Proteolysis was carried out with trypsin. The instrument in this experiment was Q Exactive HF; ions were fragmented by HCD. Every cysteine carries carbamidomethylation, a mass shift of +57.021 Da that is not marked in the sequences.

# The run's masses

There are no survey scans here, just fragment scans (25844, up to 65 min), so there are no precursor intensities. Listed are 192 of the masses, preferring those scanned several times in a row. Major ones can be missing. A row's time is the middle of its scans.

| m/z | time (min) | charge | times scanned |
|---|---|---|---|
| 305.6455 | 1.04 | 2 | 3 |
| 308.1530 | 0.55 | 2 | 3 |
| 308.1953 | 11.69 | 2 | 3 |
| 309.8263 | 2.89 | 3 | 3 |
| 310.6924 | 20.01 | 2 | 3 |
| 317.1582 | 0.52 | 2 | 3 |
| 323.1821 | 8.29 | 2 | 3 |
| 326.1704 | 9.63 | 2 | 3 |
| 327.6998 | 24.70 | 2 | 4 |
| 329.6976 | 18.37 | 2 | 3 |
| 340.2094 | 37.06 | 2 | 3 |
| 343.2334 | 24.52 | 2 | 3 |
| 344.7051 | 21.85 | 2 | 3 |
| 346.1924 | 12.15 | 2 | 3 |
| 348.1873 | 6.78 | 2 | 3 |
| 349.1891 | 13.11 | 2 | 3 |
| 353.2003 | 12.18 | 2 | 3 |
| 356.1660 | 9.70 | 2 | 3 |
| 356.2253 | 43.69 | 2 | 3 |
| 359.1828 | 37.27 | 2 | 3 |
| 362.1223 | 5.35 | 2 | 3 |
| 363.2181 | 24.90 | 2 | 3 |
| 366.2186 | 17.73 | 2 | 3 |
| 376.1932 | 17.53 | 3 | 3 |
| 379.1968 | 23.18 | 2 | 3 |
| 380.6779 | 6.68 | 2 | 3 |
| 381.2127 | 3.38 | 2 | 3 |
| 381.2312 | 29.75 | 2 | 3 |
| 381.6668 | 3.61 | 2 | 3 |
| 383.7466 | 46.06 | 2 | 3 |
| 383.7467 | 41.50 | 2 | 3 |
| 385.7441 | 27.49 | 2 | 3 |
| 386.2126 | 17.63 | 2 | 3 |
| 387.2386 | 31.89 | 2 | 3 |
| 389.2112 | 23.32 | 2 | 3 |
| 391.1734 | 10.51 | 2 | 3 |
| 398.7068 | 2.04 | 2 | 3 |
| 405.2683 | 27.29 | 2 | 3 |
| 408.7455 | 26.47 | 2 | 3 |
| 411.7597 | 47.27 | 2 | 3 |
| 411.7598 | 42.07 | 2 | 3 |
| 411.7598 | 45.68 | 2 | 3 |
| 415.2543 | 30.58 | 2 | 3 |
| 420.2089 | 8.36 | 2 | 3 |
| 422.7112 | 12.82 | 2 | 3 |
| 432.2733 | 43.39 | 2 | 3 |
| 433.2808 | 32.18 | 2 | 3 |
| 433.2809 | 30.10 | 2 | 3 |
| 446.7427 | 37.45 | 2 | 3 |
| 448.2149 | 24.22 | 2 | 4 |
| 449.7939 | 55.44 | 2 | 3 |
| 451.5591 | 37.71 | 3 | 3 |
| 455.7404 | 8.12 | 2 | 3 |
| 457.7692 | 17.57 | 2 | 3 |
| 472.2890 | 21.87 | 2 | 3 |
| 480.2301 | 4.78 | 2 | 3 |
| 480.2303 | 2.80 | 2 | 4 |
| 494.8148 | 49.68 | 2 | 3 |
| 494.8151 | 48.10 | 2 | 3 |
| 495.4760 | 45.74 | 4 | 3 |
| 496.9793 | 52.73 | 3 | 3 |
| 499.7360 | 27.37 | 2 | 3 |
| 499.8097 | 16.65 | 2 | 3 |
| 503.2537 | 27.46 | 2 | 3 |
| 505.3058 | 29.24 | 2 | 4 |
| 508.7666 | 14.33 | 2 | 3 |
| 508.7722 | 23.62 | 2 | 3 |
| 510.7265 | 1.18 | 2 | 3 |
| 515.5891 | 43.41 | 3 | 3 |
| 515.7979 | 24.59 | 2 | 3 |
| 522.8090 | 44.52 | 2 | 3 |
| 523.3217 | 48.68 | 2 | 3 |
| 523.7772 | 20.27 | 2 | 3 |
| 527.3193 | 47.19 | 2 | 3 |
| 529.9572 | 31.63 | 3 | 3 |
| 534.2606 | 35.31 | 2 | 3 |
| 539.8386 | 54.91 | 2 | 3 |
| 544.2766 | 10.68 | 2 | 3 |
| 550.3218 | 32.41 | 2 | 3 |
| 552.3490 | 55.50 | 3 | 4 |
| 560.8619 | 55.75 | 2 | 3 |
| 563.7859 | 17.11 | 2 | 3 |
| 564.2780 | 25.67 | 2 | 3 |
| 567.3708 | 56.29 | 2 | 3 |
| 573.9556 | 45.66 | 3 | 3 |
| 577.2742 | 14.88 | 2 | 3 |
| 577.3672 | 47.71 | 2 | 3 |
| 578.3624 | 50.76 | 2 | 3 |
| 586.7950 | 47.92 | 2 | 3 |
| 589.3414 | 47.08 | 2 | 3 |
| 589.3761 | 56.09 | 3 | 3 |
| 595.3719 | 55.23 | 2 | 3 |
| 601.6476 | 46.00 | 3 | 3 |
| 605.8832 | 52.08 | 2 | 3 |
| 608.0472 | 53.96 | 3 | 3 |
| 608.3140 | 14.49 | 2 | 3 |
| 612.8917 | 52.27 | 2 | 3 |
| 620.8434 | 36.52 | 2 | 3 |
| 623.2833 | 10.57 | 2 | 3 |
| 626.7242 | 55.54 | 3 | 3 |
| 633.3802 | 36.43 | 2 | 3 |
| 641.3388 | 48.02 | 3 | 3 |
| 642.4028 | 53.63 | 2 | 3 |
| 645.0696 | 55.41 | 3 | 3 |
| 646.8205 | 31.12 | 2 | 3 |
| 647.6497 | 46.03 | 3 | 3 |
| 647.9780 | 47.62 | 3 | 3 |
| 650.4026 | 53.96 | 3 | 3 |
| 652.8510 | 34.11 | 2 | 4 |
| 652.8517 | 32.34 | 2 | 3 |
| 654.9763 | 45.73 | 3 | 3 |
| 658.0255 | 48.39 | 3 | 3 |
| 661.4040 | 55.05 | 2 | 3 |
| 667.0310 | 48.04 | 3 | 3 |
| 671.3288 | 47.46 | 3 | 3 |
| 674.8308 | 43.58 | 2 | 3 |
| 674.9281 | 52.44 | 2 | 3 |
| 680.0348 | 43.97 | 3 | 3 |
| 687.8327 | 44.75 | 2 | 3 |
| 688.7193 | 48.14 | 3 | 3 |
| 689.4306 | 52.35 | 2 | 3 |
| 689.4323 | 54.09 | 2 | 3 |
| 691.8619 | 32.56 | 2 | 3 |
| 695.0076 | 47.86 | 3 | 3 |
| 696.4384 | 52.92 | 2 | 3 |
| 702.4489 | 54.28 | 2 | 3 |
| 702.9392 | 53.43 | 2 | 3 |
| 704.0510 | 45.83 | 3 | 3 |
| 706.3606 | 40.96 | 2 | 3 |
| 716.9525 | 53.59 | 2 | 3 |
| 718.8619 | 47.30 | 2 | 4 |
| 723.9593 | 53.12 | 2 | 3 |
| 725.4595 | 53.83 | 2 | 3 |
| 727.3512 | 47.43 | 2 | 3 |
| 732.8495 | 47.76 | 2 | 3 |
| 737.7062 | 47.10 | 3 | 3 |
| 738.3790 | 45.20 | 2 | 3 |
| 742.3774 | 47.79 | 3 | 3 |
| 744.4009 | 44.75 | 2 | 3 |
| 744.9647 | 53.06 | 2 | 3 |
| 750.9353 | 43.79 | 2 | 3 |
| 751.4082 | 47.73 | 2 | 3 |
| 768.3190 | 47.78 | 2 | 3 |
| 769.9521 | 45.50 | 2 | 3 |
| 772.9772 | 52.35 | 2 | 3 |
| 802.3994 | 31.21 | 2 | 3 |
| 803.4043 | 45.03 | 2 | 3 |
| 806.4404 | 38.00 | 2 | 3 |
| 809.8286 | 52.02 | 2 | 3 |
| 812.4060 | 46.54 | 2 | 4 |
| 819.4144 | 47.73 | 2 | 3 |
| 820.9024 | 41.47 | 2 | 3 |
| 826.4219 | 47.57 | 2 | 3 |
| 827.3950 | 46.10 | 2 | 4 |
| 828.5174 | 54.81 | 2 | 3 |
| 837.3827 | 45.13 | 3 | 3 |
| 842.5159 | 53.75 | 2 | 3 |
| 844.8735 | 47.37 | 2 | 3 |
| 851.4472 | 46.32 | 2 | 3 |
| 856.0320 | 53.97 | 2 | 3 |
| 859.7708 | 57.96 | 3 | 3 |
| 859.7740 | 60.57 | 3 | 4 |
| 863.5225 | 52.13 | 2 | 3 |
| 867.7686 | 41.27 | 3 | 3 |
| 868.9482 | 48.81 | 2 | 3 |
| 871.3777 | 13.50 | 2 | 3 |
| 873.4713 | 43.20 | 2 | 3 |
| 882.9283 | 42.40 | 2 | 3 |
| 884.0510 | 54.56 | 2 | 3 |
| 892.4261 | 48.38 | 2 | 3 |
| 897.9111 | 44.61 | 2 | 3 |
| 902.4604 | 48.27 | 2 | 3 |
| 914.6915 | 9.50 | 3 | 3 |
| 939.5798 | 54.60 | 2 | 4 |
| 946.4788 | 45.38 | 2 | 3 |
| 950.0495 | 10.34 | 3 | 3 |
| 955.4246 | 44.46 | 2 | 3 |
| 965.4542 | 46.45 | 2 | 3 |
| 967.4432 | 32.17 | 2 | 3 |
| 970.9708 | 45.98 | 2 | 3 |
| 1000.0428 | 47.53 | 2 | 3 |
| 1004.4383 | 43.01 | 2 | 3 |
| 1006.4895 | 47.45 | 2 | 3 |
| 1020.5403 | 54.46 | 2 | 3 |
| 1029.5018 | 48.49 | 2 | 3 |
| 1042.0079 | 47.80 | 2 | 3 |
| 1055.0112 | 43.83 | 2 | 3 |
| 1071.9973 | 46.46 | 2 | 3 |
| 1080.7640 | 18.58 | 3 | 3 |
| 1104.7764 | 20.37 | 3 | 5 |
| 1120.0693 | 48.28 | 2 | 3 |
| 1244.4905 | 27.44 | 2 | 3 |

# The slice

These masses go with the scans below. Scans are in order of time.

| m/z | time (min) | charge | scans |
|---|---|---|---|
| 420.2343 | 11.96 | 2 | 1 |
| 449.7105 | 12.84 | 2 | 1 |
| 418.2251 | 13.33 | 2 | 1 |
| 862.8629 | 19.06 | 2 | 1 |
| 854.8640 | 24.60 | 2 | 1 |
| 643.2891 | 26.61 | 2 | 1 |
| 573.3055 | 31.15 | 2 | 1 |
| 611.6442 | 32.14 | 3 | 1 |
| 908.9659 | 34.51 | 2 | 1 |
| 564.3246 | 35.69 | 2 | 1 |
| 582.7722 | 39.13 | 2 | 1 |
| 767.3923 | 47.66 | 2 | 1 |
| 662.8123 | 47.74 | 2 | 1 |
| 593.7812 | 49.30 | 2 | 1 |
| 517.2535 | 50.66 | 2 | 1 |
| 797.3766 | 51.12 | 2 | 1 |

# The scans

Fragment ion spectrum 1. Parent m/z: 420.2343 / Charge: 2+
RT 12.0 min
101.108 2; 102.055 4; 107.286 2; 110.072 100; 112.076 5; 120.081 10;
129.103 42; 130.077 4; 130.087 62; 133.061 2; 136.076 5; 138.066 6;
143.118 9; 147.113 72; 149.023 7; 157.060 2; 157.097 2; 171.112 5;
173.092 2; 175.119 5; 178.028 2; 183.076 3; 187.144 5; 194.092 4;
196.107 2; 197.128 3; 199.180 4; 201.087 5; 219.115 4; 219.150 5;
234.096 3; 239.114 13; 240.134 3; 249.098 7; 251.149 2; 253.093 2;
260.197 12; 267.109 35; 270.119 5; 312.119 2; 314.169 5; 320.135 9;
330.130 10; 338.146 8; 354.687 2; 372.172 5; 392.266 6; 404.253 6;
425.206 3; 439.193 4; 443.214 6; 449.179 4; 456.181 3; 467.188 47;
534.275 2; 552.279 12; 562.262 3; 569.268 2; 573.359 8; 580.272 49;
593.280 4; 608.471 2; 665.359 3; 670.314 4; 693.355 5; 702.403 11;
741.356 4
ID: HEAELIK
Confidence: 99%
Fragment ions: y1+ 147.11 | y2+ 260.20 | y5+ 573.36 | y6+ 702.40 | b2+ 267.11 | b3+ 338.15 | b4+ 467.19 | b4++ 234.10 | b5+ 580.27 | b6+ 693.36 | y1-H2O+ 129.10 | y1-NH3+ 130.09 | b2-H2O+ 249.10 | b3-H2O+ 320.14 | b4-H2O+ 449.18 | b5-H2O+ 562.26 | a2+ 239.11 | a4+ 439.19 | a5+ 552.28 | a6+ 665.36 | internal-EA-CO 173.09 | internal-EA-H2O 183.08 | internal-EA 201.09 | internal-EAE-H2O 312.12 | internal-AEL 314.17 | internal-EAE 330.13 | internal-EAEL 443.21 | imm(K) 101.11 | imm(E) 102.06 | imm(H) 110.07

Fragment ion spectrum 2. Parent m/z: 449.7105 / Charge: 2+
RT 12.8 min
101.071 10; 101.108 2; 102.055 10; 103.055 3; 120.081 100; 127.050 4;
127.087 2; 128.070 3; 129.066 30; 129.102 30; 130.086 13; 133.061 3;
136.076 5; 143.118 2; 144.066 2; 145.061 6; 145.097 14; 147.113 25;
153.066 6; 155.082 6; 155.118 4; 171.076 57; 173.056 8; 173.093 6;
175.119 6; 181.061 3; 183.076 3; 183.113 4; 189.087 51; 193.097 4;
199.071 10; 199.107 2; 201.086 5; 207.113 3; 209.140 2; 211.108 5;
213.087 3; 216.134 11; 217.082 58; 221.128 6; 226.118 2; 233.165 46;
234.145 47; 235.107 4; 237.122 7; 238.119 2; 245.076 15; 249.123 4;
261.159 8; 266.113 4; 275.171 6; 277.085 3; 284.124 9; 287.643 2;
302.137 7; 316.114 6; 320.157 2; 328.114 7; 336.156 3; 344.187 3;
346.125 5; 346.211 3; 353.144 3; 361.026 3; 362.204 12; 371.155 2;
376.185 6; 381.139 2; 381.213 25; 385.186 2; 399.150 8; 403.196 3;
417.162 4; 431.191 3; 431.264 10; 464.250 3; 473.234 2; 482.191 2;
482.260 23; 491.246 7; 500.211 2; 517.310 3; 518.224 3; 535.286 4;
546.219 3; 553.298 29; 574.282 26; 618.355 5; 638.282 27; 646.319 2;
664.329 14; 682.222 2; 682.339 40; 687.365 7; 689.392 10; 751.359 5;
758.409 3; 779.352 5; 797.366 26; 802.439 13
ID: TDEATFSK
Confidence: 99%
Fragment ions: y1+ 147.11 | y2+ 234.15 | y3+ 381.21 | y4+ 482.26 | y5+ 553.30 | y6+ 682.34 | y7+ 797.37 | b2+ 217.08 | b3+ 346.13 | b4+ 417.16 | y1-H2O+ 129.10 | y1-NH3+ 130.09 | y2-H2O+ 216.13 | y4-H2O+ 464.25 | y5-H2O+ 535.29 | y6-H2O+ 664.33 | y7-H2O+ 779.35 | b2-H2O+ 199.07 | b3-H2O+ 328.11 | b4-H2O+ 399.15 | a2+ 189.09 | internal-AT-CO 145.10 | internal-AT-H2O 155.08 | internal-AT 173.09 | internal-EA-H2O 183.08 | internal-EA 201.09 | internal-FS-CO 207.11 | internal-TF-CO 221.13 | internal-FS 235.11 | internal-DE 245.08 | internal-TF 249.12 | internal-EAT-H2O 284.12 | internal-EAT 302.14 | internal-DEA 316.11 | internal-ATF 320.16 | internal-TFS 336.16 | imm(K) 101.11 | imm(E) 102.06 | imm(F) 120.08

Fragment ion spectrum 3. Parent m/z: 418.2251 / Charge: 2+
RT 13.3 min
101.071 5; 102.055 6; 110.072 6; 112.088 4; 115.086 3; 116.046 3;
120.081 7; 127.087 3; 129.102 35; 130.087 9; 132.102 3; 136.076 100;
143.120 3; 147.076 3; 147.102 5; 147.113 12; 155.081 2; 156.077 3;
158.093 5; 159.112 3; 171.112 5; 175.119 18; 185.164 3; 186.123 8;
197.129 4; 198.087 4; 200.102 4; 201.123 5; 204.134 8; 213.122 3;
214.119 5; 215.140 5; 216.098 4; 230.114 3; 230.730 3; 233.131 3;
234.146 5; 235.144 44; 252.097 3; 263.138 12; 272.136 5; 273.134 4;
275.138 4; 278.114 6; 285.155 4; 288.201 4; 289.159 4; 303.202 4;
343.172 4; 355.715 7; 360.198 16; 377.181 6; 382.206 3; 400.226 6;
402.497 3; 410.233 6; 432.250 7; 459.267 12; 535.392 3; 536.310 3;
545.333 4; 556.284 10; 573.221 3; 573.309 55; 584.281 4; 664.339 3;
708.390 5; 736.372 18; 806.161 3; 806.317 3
ID: VYNVANR
Confidence: 99%
Fragment ions: y1+ 175.12 | y2+ 289.16 | y3+ 360.20 | y4+ 459.27 | y5+ 573.31 | y6+ 736.37 | b2+ 263.14 | b3+ 377.18 | y1-NH3+ 158.09 | y2-NH3+ 272.14 | y3-NH3+ 343.17 | y5-NH3+ 556.28 | a2+ 235.14 | internal-VA 171.11 | internal-NV-CO 186.12 | internal-NV 214.12 | internal-YN 278.11 | internal-NVA 285.16 | imm(R-NH3) 112.09 | imm(Y) 136.08

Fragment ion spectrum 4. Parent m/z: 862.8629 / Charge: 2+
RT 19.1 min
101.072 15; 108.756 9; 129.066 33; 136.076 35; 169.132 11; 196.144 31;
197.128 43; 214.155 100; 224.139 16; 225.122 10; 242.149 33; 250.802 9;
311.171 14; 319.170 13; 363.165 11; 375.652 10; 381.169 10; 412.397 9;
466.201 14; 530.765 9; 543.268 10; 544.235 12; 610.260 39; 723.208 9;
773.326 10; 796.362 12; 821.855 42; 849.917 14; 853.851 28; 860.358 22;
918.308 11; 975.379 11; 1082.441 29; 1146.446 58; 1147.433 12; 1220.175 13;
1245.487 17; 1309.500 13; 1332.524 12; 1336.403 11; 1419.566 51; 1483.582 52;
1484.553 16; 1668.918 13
ID: QISSYGNDSYGSM[+15.9949]SGR
Confidence: 99%
Fragment ions: y3+ 319.17 | y4+ 466.20 | y6+ 610.26 | y7+ 773.33 | y8+ 860.36 | y9+ 975.38 | y11+ 1146.45 | y12+ 1309.50 | y14+ 1483.58 | b2+ 242.15 | y11-CH4SO+ 1082.44 | y14-CH4SO+ 1419.57 | b2-H2O+ 224.14 | b2-NH3+ 225.12 | b3-H2O+ 311.17 | a1+ 101.07 | a2+ 214.16 | parent-H2O++ 853.85 | imm(Y) 136.08

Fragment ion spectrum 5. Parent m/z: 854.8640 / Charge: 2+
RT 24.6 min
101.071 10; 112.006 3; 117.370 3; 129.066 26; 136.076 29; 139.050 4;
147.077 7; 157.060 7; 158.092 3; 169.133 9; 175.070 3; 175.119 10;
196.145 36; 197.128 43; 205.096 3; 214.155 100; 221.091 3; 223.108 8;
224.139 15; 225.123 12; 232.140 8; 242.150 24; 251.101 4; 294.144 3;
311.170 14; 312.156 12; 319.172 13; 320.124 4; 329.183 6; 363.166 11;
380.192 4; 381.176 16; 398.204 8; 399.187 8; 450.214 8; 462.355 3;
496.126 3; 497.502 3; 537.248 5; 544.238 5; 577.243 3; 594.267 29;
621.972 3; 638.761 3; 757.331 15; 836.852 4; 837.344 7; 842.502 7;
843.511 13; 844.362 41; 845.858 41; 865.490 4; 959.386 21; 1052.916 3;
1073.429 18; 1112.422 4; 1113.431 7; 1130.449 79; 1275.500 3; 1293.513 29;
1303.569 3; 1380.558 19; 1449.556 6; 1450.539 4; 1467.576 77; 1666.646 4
Relative to scan 4, this peptide measures about 16.00 Da lighter. Shared peaks include that scan's b2+ and y3+. Moved by the same mass: scan 4's y4+ to 450.21, y6+ to 594.27, y7+ to 757.33, y8+ to 844.36, y9+ to 959.39.
ID: QISSYGNDSYGSMSGR
Confidence: 99%
Fragment ions: y1+ 175.12 | y2+ 232.14 | y3+ 319.17 | y4+ 450.21 | y5+ 537.25 | y6+ 594.27 | y7+ 757.33 | y8+ 844.36 | y9+ 959.39 | y10+ 1073.43 | y11+ 1130.45 | y12+ 1293.51 | y13+ 1380.56 | y14+ 1467.58 | b2+ 242.15 | b3+ 329.18 | y1-NH3+ 158.09 | y6-NH3+ 577.24 | y11-NH3+ 1113.43 | y12-H2O+ 1275.50 | y14-H2O+ 1449.56 | y14-NH3+ 1450.54 | b2-H2O+ 224.14 | b2-NH3+ 225.12 | b3-H2O+ 311.17 | b3-NH3+ 312.16 | b4-H2O+ 398.20 | b4-NH3+ 399.19 | a1+ 101.07 | a2+ 214.16 | parent-H2O++ 845.86 | internal-SS-CO 147.08 | internal-SS-H2O 157.06 | internal-SS 175.07 | internal-YG 221.09 | internal-SY-CO 223.11 | internal-SY 251.10 | imm(Y) 136.08

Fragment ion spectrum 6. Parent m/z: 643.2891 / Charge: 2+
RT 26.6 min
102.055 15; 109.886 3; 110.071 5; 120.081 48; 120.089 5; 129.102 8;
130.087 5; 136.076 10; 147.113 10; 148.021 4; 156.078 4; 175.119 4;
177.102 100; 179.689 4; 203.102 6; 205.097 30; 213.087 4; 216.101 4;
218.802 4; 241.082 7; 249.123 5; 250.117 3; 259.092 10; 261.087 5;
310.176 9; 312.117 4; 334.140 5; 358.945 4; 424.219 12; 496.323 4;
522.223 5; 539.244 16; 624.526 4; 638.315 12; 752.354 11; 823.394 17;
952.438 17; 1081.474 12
ID: GFEEANVDNYK
Confidence: 99%
Fragment ions: y1+ 147.11 | y2+ 310.18 | y3+ 424.22 | y4+ 539.24 | y5+ 638.32 | y6+ 752.35 | y7+ 823.39 | y8+ 952.44 | y9+ 1081.47 | b2+ 205.10 | b3+ 334.14 | y1-H2O+ 129.10 | y1-NH3+ 130.09 | y4-NH3+ 522.22 | a2+ 177.10 | internal-EE-H2O 241.08 | internal-EE 259.09 | imm(E) 102.06 | imm(F) 120.08 | imm(Y) 136.08

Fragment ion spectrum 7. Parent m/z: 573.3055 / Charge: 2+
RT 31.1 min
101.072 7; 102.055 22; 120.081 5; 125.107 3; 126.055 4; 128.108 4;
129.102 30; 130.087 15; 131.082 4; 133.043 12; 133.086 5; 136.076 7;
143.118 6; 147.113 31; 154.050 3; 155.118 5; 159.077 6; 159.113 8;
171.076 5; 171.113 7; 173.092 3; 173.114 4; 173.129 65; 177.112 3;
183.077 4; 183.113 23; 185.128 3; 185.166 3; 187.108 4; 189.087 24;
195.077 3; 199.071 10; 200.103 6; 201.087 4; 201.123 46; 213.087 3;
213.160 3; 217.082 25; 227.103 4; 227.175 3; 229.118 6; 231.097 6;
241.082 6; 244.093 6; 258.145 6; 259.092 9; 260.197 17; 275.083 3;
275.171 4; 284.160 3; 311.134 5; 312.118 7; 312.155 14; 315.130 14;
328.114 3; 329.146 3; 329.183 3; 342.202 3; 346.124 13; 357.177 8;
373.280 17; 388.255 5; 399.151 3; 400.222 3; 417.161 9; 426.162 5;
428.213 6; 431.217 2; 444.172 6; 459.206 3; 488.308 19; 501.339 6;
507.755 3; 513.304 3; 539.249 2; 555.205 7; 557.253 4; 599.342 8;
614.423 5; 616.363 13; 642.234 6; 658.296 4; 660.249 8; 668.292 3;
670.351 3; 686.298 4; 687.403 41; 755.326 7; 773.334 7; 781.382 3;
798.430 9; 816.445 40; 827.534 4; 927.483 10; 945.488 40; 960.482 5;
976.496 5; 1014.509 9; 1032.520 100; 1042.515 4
ID: ISEEAQDLLK
Confidence: 99%
Fragment ions: y1+ 147.11 | y2+ 260.20 | y3+ 373.28 | y4+ 488.31 | y5+ 616.36 | y6+ 687.40 | y7+ 816.45 | y8+ 945.49 | y9+ 1032.52 | b2+ 201.12 | b4+ 459.21 | b7+ 773.33 | y1-H2O+ 129.10 | y1-NH3+ 130.09 | y5-NH3+ 599.34 | y7-H2O+ 798.43 | y8-H2O+ 927.48 | y9-H2O+ 1014.51 | y9-H2O++ 507.76 | b2-H2O+ 183.11 | b3-H2O+ 312.16 | b7-H2O+ 755.33 | a2+ 173.13 | internal-EA-CO 173.09 | internal-EA-H2O 183.08 | internal-SE-CO 189.09 | internal-SE-H2O 199.07 | internal-AQ 200.10 | internal-EA 201.09 | internal-SE 217.08 | internal-LL 227.18 | internal-DL 229.12 | internal-EE-CO 231.10 | internal-EE-H2O 241.08 | internal-QD 244.09 | internal-EE 259.09 | internal-EAQ-H2O 311.13 | internal-AQD 315.13 | internal-SEE-H2O 328.11 | internal-EAQ 329.15 | internal-DLL 342.20 | internal-SEE 346.12 | internal-QDL 357.18 | internal-SEEA 417.16 | internal-AQDL 428.21 | internal-EAQD 444.17 | imm(Q) 101.07 | imm(E) 102.06

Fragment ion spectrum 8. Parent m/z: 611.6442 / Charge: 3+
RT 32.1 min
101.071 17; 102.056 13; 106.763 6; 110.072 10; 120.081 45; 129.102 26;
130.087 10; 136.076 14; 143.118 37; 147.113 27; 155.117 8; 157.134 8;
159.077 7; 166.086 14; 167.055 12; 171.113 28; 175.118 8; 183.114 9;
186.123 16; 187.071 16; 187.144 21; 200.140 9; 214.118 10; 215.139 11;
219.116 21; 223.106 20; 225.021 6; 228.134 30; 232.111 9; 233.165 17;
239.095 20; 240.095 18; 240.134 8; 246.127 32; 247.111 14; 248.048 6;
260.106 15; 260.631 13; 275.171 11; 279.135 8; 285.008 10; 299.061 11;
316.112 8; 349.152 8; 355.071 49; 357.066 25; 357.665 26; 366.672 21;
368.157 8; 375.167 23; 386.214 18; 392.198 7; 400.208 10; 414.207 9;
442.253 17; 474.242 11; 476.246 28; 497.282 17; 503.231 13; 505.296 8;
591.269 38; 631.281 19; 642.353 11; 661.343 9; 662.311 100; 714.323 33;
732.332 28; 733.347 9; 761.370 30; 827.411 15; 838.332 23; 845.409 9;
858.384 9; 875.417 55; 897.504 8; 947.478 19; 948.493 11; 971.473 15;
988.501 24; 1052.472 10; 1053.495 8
ID: M[+15.9949]VQQQTILNVADNSGAK
Confidence: 99%
Fragment ions: y1+ 147.11 | y3+ 275.17 | y5+ 476.25 | y6+ 591.27 | y7+ 662.31 | y8+ 761.37 | y9+ 875.42 | y10+ 988.50 | b2+ 247.11 | b3+ 375.17 | b4+ 503.23 | b5+ 631.28 | b6+ 732.33 | b7+ 845.41 | y1-H2O+ 129.10 | y1-NH3+ 130.09 | y2-H2O+ 200.14 | y9-NH3+ 858.38 | y10-NH3+ 971.47 | b2-CH4SO+ 183.11 | b6-H2O+ 714.32 | b7-H2O+ 827.41 | a2+ 219.12 | imm(Q) 101.07

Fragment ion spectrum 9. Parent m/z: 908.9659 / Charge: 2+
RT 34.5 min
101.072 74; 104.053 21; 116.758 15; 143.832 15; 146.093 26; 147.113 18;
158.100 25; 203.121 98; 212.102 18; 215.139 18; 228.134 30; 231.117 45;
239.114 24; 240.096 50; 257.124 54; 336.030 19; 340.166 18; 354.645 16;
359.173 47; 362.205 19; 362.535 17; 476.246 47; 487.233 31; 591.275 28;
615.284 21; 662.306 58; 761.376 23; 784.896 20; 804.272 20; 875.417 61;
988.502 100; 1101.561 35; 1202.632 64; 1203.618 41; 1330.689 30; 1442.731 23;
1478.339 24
Compared with scan 8, this peptide measures about 15.99 Da lighter. The peaks in common include scan 8's y1+, y5+, y6+, y7+, y8+, y9+ and y10+. Shifted by that mass: scan 8's b2+ to 231.12, b3+ to 359.17, b4+ to 487.23, b5+ to 615.28.
ID: MVQQQTILNVADNSGAK
Confidence: 99%
Fragment ions: y1+ 147.11 | y4+ 362.21 | y5+ 476.25 | y6+ 591.28 | y7+ 662.31 | y8+ 761.38 | y9+ 875.42 | y10+ 988.50 | y12+ 1202.63 | y13+ 1330.69 | b2+ 231.12 | b3+ 359.17 | b4+ 487.23 | b5+ 615.28 | y15-H2O++ 784.90 | a2+ 203.12 | internal-TI 215.14 | internal-VQ 228.13 | internal-QQ 257.12 | imm(Q) 101.07 | imm(M) 104.05

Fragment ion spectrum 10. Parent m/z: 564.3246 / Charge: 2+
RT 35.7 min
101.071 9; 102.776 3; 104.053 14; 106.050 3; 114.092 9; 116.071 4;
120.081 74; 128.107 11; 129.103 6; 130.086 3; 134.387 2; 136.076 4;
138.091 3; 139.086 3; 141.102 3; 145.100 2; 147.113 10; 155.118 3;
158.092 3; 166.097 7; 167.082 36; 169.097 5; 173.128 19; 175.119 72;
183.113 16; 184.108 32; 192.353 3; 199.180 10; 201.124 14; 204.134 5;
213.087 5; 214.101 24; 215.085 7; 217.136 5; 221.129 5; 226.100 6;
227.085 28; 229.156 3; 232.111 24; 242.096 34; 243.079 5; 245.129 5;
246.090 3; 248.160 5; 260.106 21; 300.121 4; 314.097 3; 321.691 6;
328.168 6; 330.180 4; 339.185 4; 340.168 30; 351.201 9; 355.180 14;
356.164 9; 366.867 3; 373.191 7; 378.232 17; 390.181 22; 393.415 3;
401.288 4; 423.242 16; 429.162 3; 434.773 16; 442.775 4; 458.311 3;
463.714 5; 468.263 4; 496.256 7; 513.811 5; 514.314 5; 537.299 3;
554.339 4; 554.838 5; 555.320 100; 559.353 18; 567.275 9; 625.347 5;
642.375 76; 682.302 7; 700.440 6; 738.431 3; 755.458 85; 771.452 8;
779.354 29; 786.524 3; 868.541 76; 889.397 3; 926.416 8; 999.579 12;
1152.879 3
ID: no confident match

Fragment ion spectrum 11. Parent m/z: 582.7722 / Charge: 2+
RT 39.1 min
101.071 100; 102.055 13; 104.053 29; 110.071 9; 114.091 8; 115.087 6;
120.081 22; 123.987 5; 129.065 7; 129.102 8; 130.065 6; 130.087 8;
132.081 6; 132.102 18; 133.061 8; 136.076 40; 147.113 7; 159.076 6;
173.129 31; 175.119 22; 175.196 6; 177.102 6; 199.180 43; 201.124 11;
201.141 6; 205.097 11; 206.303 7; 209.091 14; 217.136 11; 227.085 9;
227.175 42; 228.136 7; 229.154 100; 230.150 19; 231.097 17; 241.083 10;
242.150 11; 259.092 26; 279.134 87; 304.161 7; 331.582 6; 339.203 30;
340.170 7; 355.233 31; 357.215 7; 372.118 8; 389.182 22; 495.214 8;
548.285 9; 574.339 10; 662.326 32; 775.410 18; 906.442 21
ID: EEMLNMIER
Confidence: 95%
Fragment ions: y1+ 175.12 | y2+ 304.16 | y4+ 548.29 | y5+ 662.33 | y6+ 775.41 | y7+ 906.44 | b2+ 259.09 | b2-H2O+ 241.08 | b3-H2O+ 372.12 | a1+ 102.06 | a2+ 231.10 | imm(M) 104.05

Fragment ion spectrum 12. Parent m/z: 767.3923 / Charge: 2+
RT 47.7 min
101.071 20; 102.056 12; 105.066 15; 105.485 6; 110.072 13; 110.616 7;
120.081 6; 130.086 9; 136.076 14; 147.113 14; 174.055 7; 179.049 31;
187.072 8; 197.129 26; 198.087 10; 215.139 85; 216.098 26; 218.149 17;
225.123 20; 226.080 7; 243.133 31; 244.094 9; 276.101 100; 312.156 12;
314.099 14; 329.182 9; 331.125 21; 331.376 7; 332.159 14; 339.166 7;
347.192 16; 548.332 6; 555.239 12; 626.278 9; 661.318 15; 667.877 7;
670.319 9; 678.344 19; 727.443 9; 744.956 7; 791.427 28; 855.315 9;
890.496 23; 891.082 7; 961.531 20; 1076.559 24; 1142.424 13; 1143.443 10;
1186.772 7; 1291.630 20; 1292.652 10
ID: ELSQDAVLW[+31.9898]IEAK
Confidence: 90%
Fragment ions: y1+ 147.11 | y2+ 218.15 | y3+ 347.19 | y5+ 678.34 | y6+ 791.43 | y7+ 890.50 | y8+ 961.53 | y9+ 1076.56 | b2+ 243.13 | y1-NH3+ 130.09 | y3-H2O+ 329.18 | y5-NH3+ 661.32 | b2-H2O+ 225.12 | b3-H2O+ 312.16 | b5-H2O+ 555.24 | b6-H2O+ 626.28 | a1+ 102.06 | a2+ 215.14 | internal-DA 187.07 | internal-SQ-H2O 198.09 | internal-SQ 216.10 | internal-QD 244.09 | internal-SQD 331.13 | internal-LW[+31.9898] 332.16 | imm(Q) 101.07

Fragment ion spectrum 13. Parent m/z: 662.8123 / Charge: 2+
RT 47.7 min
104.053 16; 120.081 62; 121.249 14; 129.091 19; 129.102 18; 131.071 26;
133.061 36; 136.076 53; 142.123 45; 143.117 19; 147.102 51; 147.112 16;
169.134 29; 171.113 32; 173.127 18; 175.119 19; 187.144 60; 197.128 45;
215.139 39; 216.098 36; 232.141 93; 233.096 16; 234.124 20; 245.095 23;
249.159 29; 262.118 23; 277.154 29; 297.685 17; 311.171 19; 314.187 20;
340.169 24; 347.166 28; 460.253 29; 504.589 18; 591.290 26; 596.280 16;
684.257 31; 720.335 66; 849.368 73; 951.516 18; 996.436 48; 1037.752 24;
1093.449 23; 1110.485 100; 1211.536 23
ID: ITNFEEMLDGR
Confidence: 99%
Fragment ions: y1+ 175.12 | y2+ 232.14 | y3+ 347.17 | y4+ 460.25 | y5+ 591.29 | y6+ 720.34 | y7+ 849.37 | y8+ 996.44 | y9+ 1110.49 | y10+ 1211.54 | b2+ 215.14 | y9-NH3+ 1093.45 | b2-H2O+ 197.13 | b3-H2O+ 311.17 | a2+ 187.14 | internal-TN 216.10 | internal-NF-CO 234.12 | internal-NF 262.12 | imm(M) 104.05 | imm(F) 120.08

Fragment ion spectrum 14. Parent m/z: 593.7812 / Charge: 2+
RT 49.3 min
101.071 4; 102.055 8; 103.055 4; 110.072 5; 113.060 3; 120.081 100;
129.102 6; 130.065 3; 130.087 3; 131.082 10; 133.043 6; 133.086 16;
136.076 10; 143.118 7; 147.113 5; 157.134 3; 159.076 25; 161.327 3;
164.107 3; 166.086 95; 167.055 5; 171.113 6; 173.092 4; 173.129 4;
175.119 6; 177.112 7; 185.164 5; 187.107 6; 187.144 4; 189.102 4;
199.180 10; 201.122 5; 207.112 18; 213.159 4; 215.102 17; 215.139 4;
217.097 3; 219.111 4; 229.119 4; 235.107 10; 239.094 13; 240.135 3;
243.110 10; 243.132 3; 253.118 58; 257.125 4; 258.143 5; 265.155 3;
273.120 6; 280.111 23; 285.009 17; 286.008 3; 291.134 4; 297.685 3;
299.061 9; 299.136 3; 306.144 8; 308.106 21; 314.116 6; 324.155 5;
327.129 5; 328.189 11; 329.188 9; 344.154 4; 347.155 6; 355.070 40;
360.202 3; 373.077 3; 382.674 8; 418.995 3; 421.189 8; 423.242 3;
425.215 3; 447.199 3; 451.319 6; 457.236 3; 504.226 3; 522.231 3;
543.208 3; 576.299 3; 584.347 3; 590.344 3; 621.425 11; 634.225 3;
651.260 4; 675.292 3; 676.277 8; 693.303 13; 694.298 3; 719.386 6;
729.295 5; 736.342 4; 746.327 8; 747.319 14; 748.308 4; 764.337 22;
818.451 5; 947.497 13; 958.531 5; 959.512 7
ID: CFITNGAVASF
Confidence: 99%
Fragment ions: y1+ 166.09 | y2+ 253.12 | y3+ 324.16 | b2+ 308.11 | b3+ 421.19 | b6+ 693.30 | b7+ 764.34 | y2-H2O+ 235.11 | y3-H2O+ 306.14 | b4-H2O+ 504.23 | b6-H2O+ 675.29 | b6-NH3+ 676.28 | b7-H2O+ 746.33 | a1+ 133.04 | a2+ 280.11 | a7+ 736.34 | internal-AS-CO 131.08 | internal-AV-CO 143.12 | internal-AS 159.08 | internal-AV 171.11 | internal-IT-CO 187.14 | internal-IT 215.14 | internal-VAS-H2O 240.14 | internal-NGA 243.11 | internal-VAS 258.14 | internal-TNG 273.12 | internal-TNGA 344.15 | imm(F) 120.08

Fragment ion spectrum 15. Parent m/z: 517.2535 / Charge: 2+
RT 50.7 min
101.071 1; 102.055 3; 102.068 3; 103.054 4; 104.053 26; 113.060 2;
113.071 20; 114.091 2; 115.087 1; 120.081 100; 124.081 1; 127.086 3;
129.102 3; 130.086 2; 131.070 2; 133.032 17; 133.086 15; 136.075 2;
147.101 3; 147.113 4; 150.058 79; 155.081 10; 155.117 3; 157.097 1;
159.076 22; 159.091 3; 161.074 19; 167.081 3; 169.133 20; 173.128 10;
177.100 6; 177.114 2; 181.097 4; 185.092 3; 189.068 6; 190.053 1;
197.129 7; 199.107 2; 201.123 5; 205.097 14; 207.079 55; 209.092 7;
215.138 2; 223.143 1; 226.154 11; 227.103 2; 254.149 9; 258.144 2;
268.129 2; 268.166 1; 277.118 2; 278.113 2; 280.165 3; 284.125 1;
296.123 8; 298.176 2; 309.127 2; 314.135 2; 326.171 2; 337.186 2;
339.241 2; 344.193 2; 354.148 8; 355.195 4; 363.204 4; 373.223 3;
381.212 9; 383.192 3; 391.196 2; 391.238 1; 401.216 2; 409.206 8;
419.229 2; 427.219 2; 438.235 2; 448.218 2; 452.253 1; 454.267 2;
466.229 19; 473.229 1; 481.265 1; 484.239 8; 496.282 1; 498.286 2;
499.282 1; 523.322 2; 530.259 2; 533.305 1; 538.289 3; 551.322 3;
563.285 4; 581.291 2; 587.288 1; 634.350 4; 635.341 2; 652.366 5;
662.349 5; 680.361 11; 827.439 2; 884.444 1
ID: EPSLGPVFGM
Confidence: 99%
Fragment ions: y1+ 150.06 | y2+ 207.08 | y3+ 354.15 | b2+ 227.10 | b3+ 314.14 | b4+ 427.22 | b5+ 484.24 | b6+ 581.29 | b7+ 680.36 | b9+ 884.44 | y2-H2O+ 189.07 | b2-H2O+ 209.09 | b3-H2O+ 296.12 | b4-H2O+ 409.21 | b5-H2O+ 466.23 | b6-H2O+ 563.29 | b7-H2O+ 662.35 | a1+ 102.06 | a2+ 199.11 | a7+ 652.37 | internal-GP-CO 127.09 | internal-GP 155.08 | internal-PS-CO 157.10 | internal-PS-H2O 167.08 | internal-PV-CO 169.13 | internal-SL-CO 173.13 | internal-PS 185.09 | internal-PV 197.13 | internal-SL 201.12 | internal-FG 205.10 | internal-GPV 254.15 | internal-SLG 258.14 | internal-LGP 268.17 | internal-PSL-H2O 280.17 | internal-PSL 298.18 | internal-PSLG 355.20 | internal-GPVF 401.22 | internal-PSLGP 452.25 | internal-PSLGPV 551.32 | imm(M) 104.05 | imm(F) 120.08

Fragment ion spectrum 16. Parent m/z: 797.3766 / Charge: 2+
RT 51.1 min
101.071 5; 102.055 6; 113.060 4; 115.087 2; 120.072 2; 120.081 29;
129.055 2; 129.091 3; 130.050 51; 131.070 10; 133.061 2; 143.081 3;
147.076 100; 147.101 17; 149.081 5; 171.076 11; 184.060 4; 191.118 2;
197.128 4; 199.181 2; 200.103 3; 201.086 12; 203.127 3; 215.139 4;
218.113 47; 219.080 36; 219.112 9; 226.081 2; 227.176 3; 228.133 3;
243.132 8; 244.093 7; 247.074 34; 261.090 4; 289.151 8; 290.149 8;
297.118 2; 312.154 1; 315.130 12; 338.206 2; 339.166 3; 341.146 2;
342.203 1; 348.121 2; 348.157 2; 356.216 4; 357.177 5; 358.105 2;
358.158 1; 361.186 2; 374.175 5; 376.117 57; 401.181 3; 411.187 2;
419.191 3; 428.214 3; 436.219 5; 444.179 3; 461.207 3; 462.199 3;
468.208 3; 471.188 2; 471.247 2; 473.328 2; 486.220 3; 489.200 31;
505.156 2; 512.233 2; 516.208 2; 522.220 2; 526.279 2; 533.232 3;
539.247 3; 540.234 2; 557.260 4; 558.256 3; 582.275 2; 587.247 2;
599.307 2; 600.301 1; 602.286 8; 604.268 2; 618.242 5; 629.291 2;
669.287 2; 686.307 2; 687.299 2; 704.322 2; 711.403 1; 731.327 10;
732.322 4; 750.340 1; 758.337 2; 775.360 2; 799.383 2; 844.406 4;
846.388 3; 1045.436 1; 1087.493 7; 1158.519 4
ID: DMELIELNEAFAAQ
Confidence: 99%
Fragment ions: y1+ 147.08 | y2+ 218.11 | y3+ 289.15 | y4+ 436.22 | y7+ 750.34 | b2+ 247.07 | b3+ 376.12 | b4+ 489.20 | b5+ 602.29 | b6+ 731.33 | b7+ 844.41 | b9+ 1087.49 | y1-NH3+ 130.05 | y2-H2O+ 200.10 | y2-NH3+ 201.09 | y4-NH3+ 419.19 | b3-H2O+ 358.11 | b4-H2O+ 471.19 | a2+ 219.08 | a3+ 348.12 | a4+ 461.21 | internal-AA-CO 115.09 | internal-AA 143.08 | internal-AF-CO 191.12 | internal-LI-CO 199.18 | internal-EL-CO 215.14 | internal-AF 219.11 | internal-NE-H2O 226.08 | internal-LI 227.18 | internal-LN 228.13 | internal-EL 243.13 | internal-NE 244.09 | internal-ME 261.09 | internal-AFA 290.15 | internal-NEA-H2O 297.12 | internal-NEA 315.13 | internal-ELI-H2O 338.21 | internal-ELN-H2O 339.17 | internal-EAF 348.16 | internal-ELI 356.22 | internal-ELN 357.18 | internal-AFAA 361.19 | internal-MEL 374.18 | internal-LNEA 428.21 | internal-NEAF 462.20 | internal-ELNE 486.22 | imm(Q) 101.07 | imm(E) 102.06 | imm(F) 120.08

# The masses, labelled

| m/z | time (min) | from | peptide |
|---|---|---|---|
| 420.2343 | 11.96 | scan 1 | HEAELIK |
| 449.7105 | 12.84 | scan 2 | TDEATFSK |
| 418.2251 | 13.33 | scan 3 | VYNVANR |
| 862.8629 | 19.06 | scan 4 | QISSYGNDSYGSM[+15.9949]SGR |
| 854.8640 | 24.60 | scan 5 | QISSYGNDSYGSMSGR |
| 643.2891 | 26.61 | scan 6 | GFEEANVDNYK |
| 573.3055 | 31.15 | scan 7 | ISEEAQDLLK |
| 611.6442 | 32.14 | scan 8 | M[+15.9949]VQQQTILNVADNSGAK |
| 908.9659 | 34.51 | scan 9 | MVQQQTILNVADNSGAK |
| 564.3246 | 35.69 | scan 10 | unknown |
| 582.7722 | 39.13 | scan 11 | EEMLNMIER |
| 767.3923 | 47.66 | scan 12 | ELSQDAVLW[+31.9898]IEAK |
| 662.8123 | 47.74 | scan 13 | ITNFEEMLDGR |
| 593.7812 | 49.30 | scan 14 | CFITNGAVASF |
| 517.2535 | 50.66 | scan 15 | EPSLGPVFGM |
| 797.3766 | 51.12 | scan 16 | DMELIELNEAFAAQ |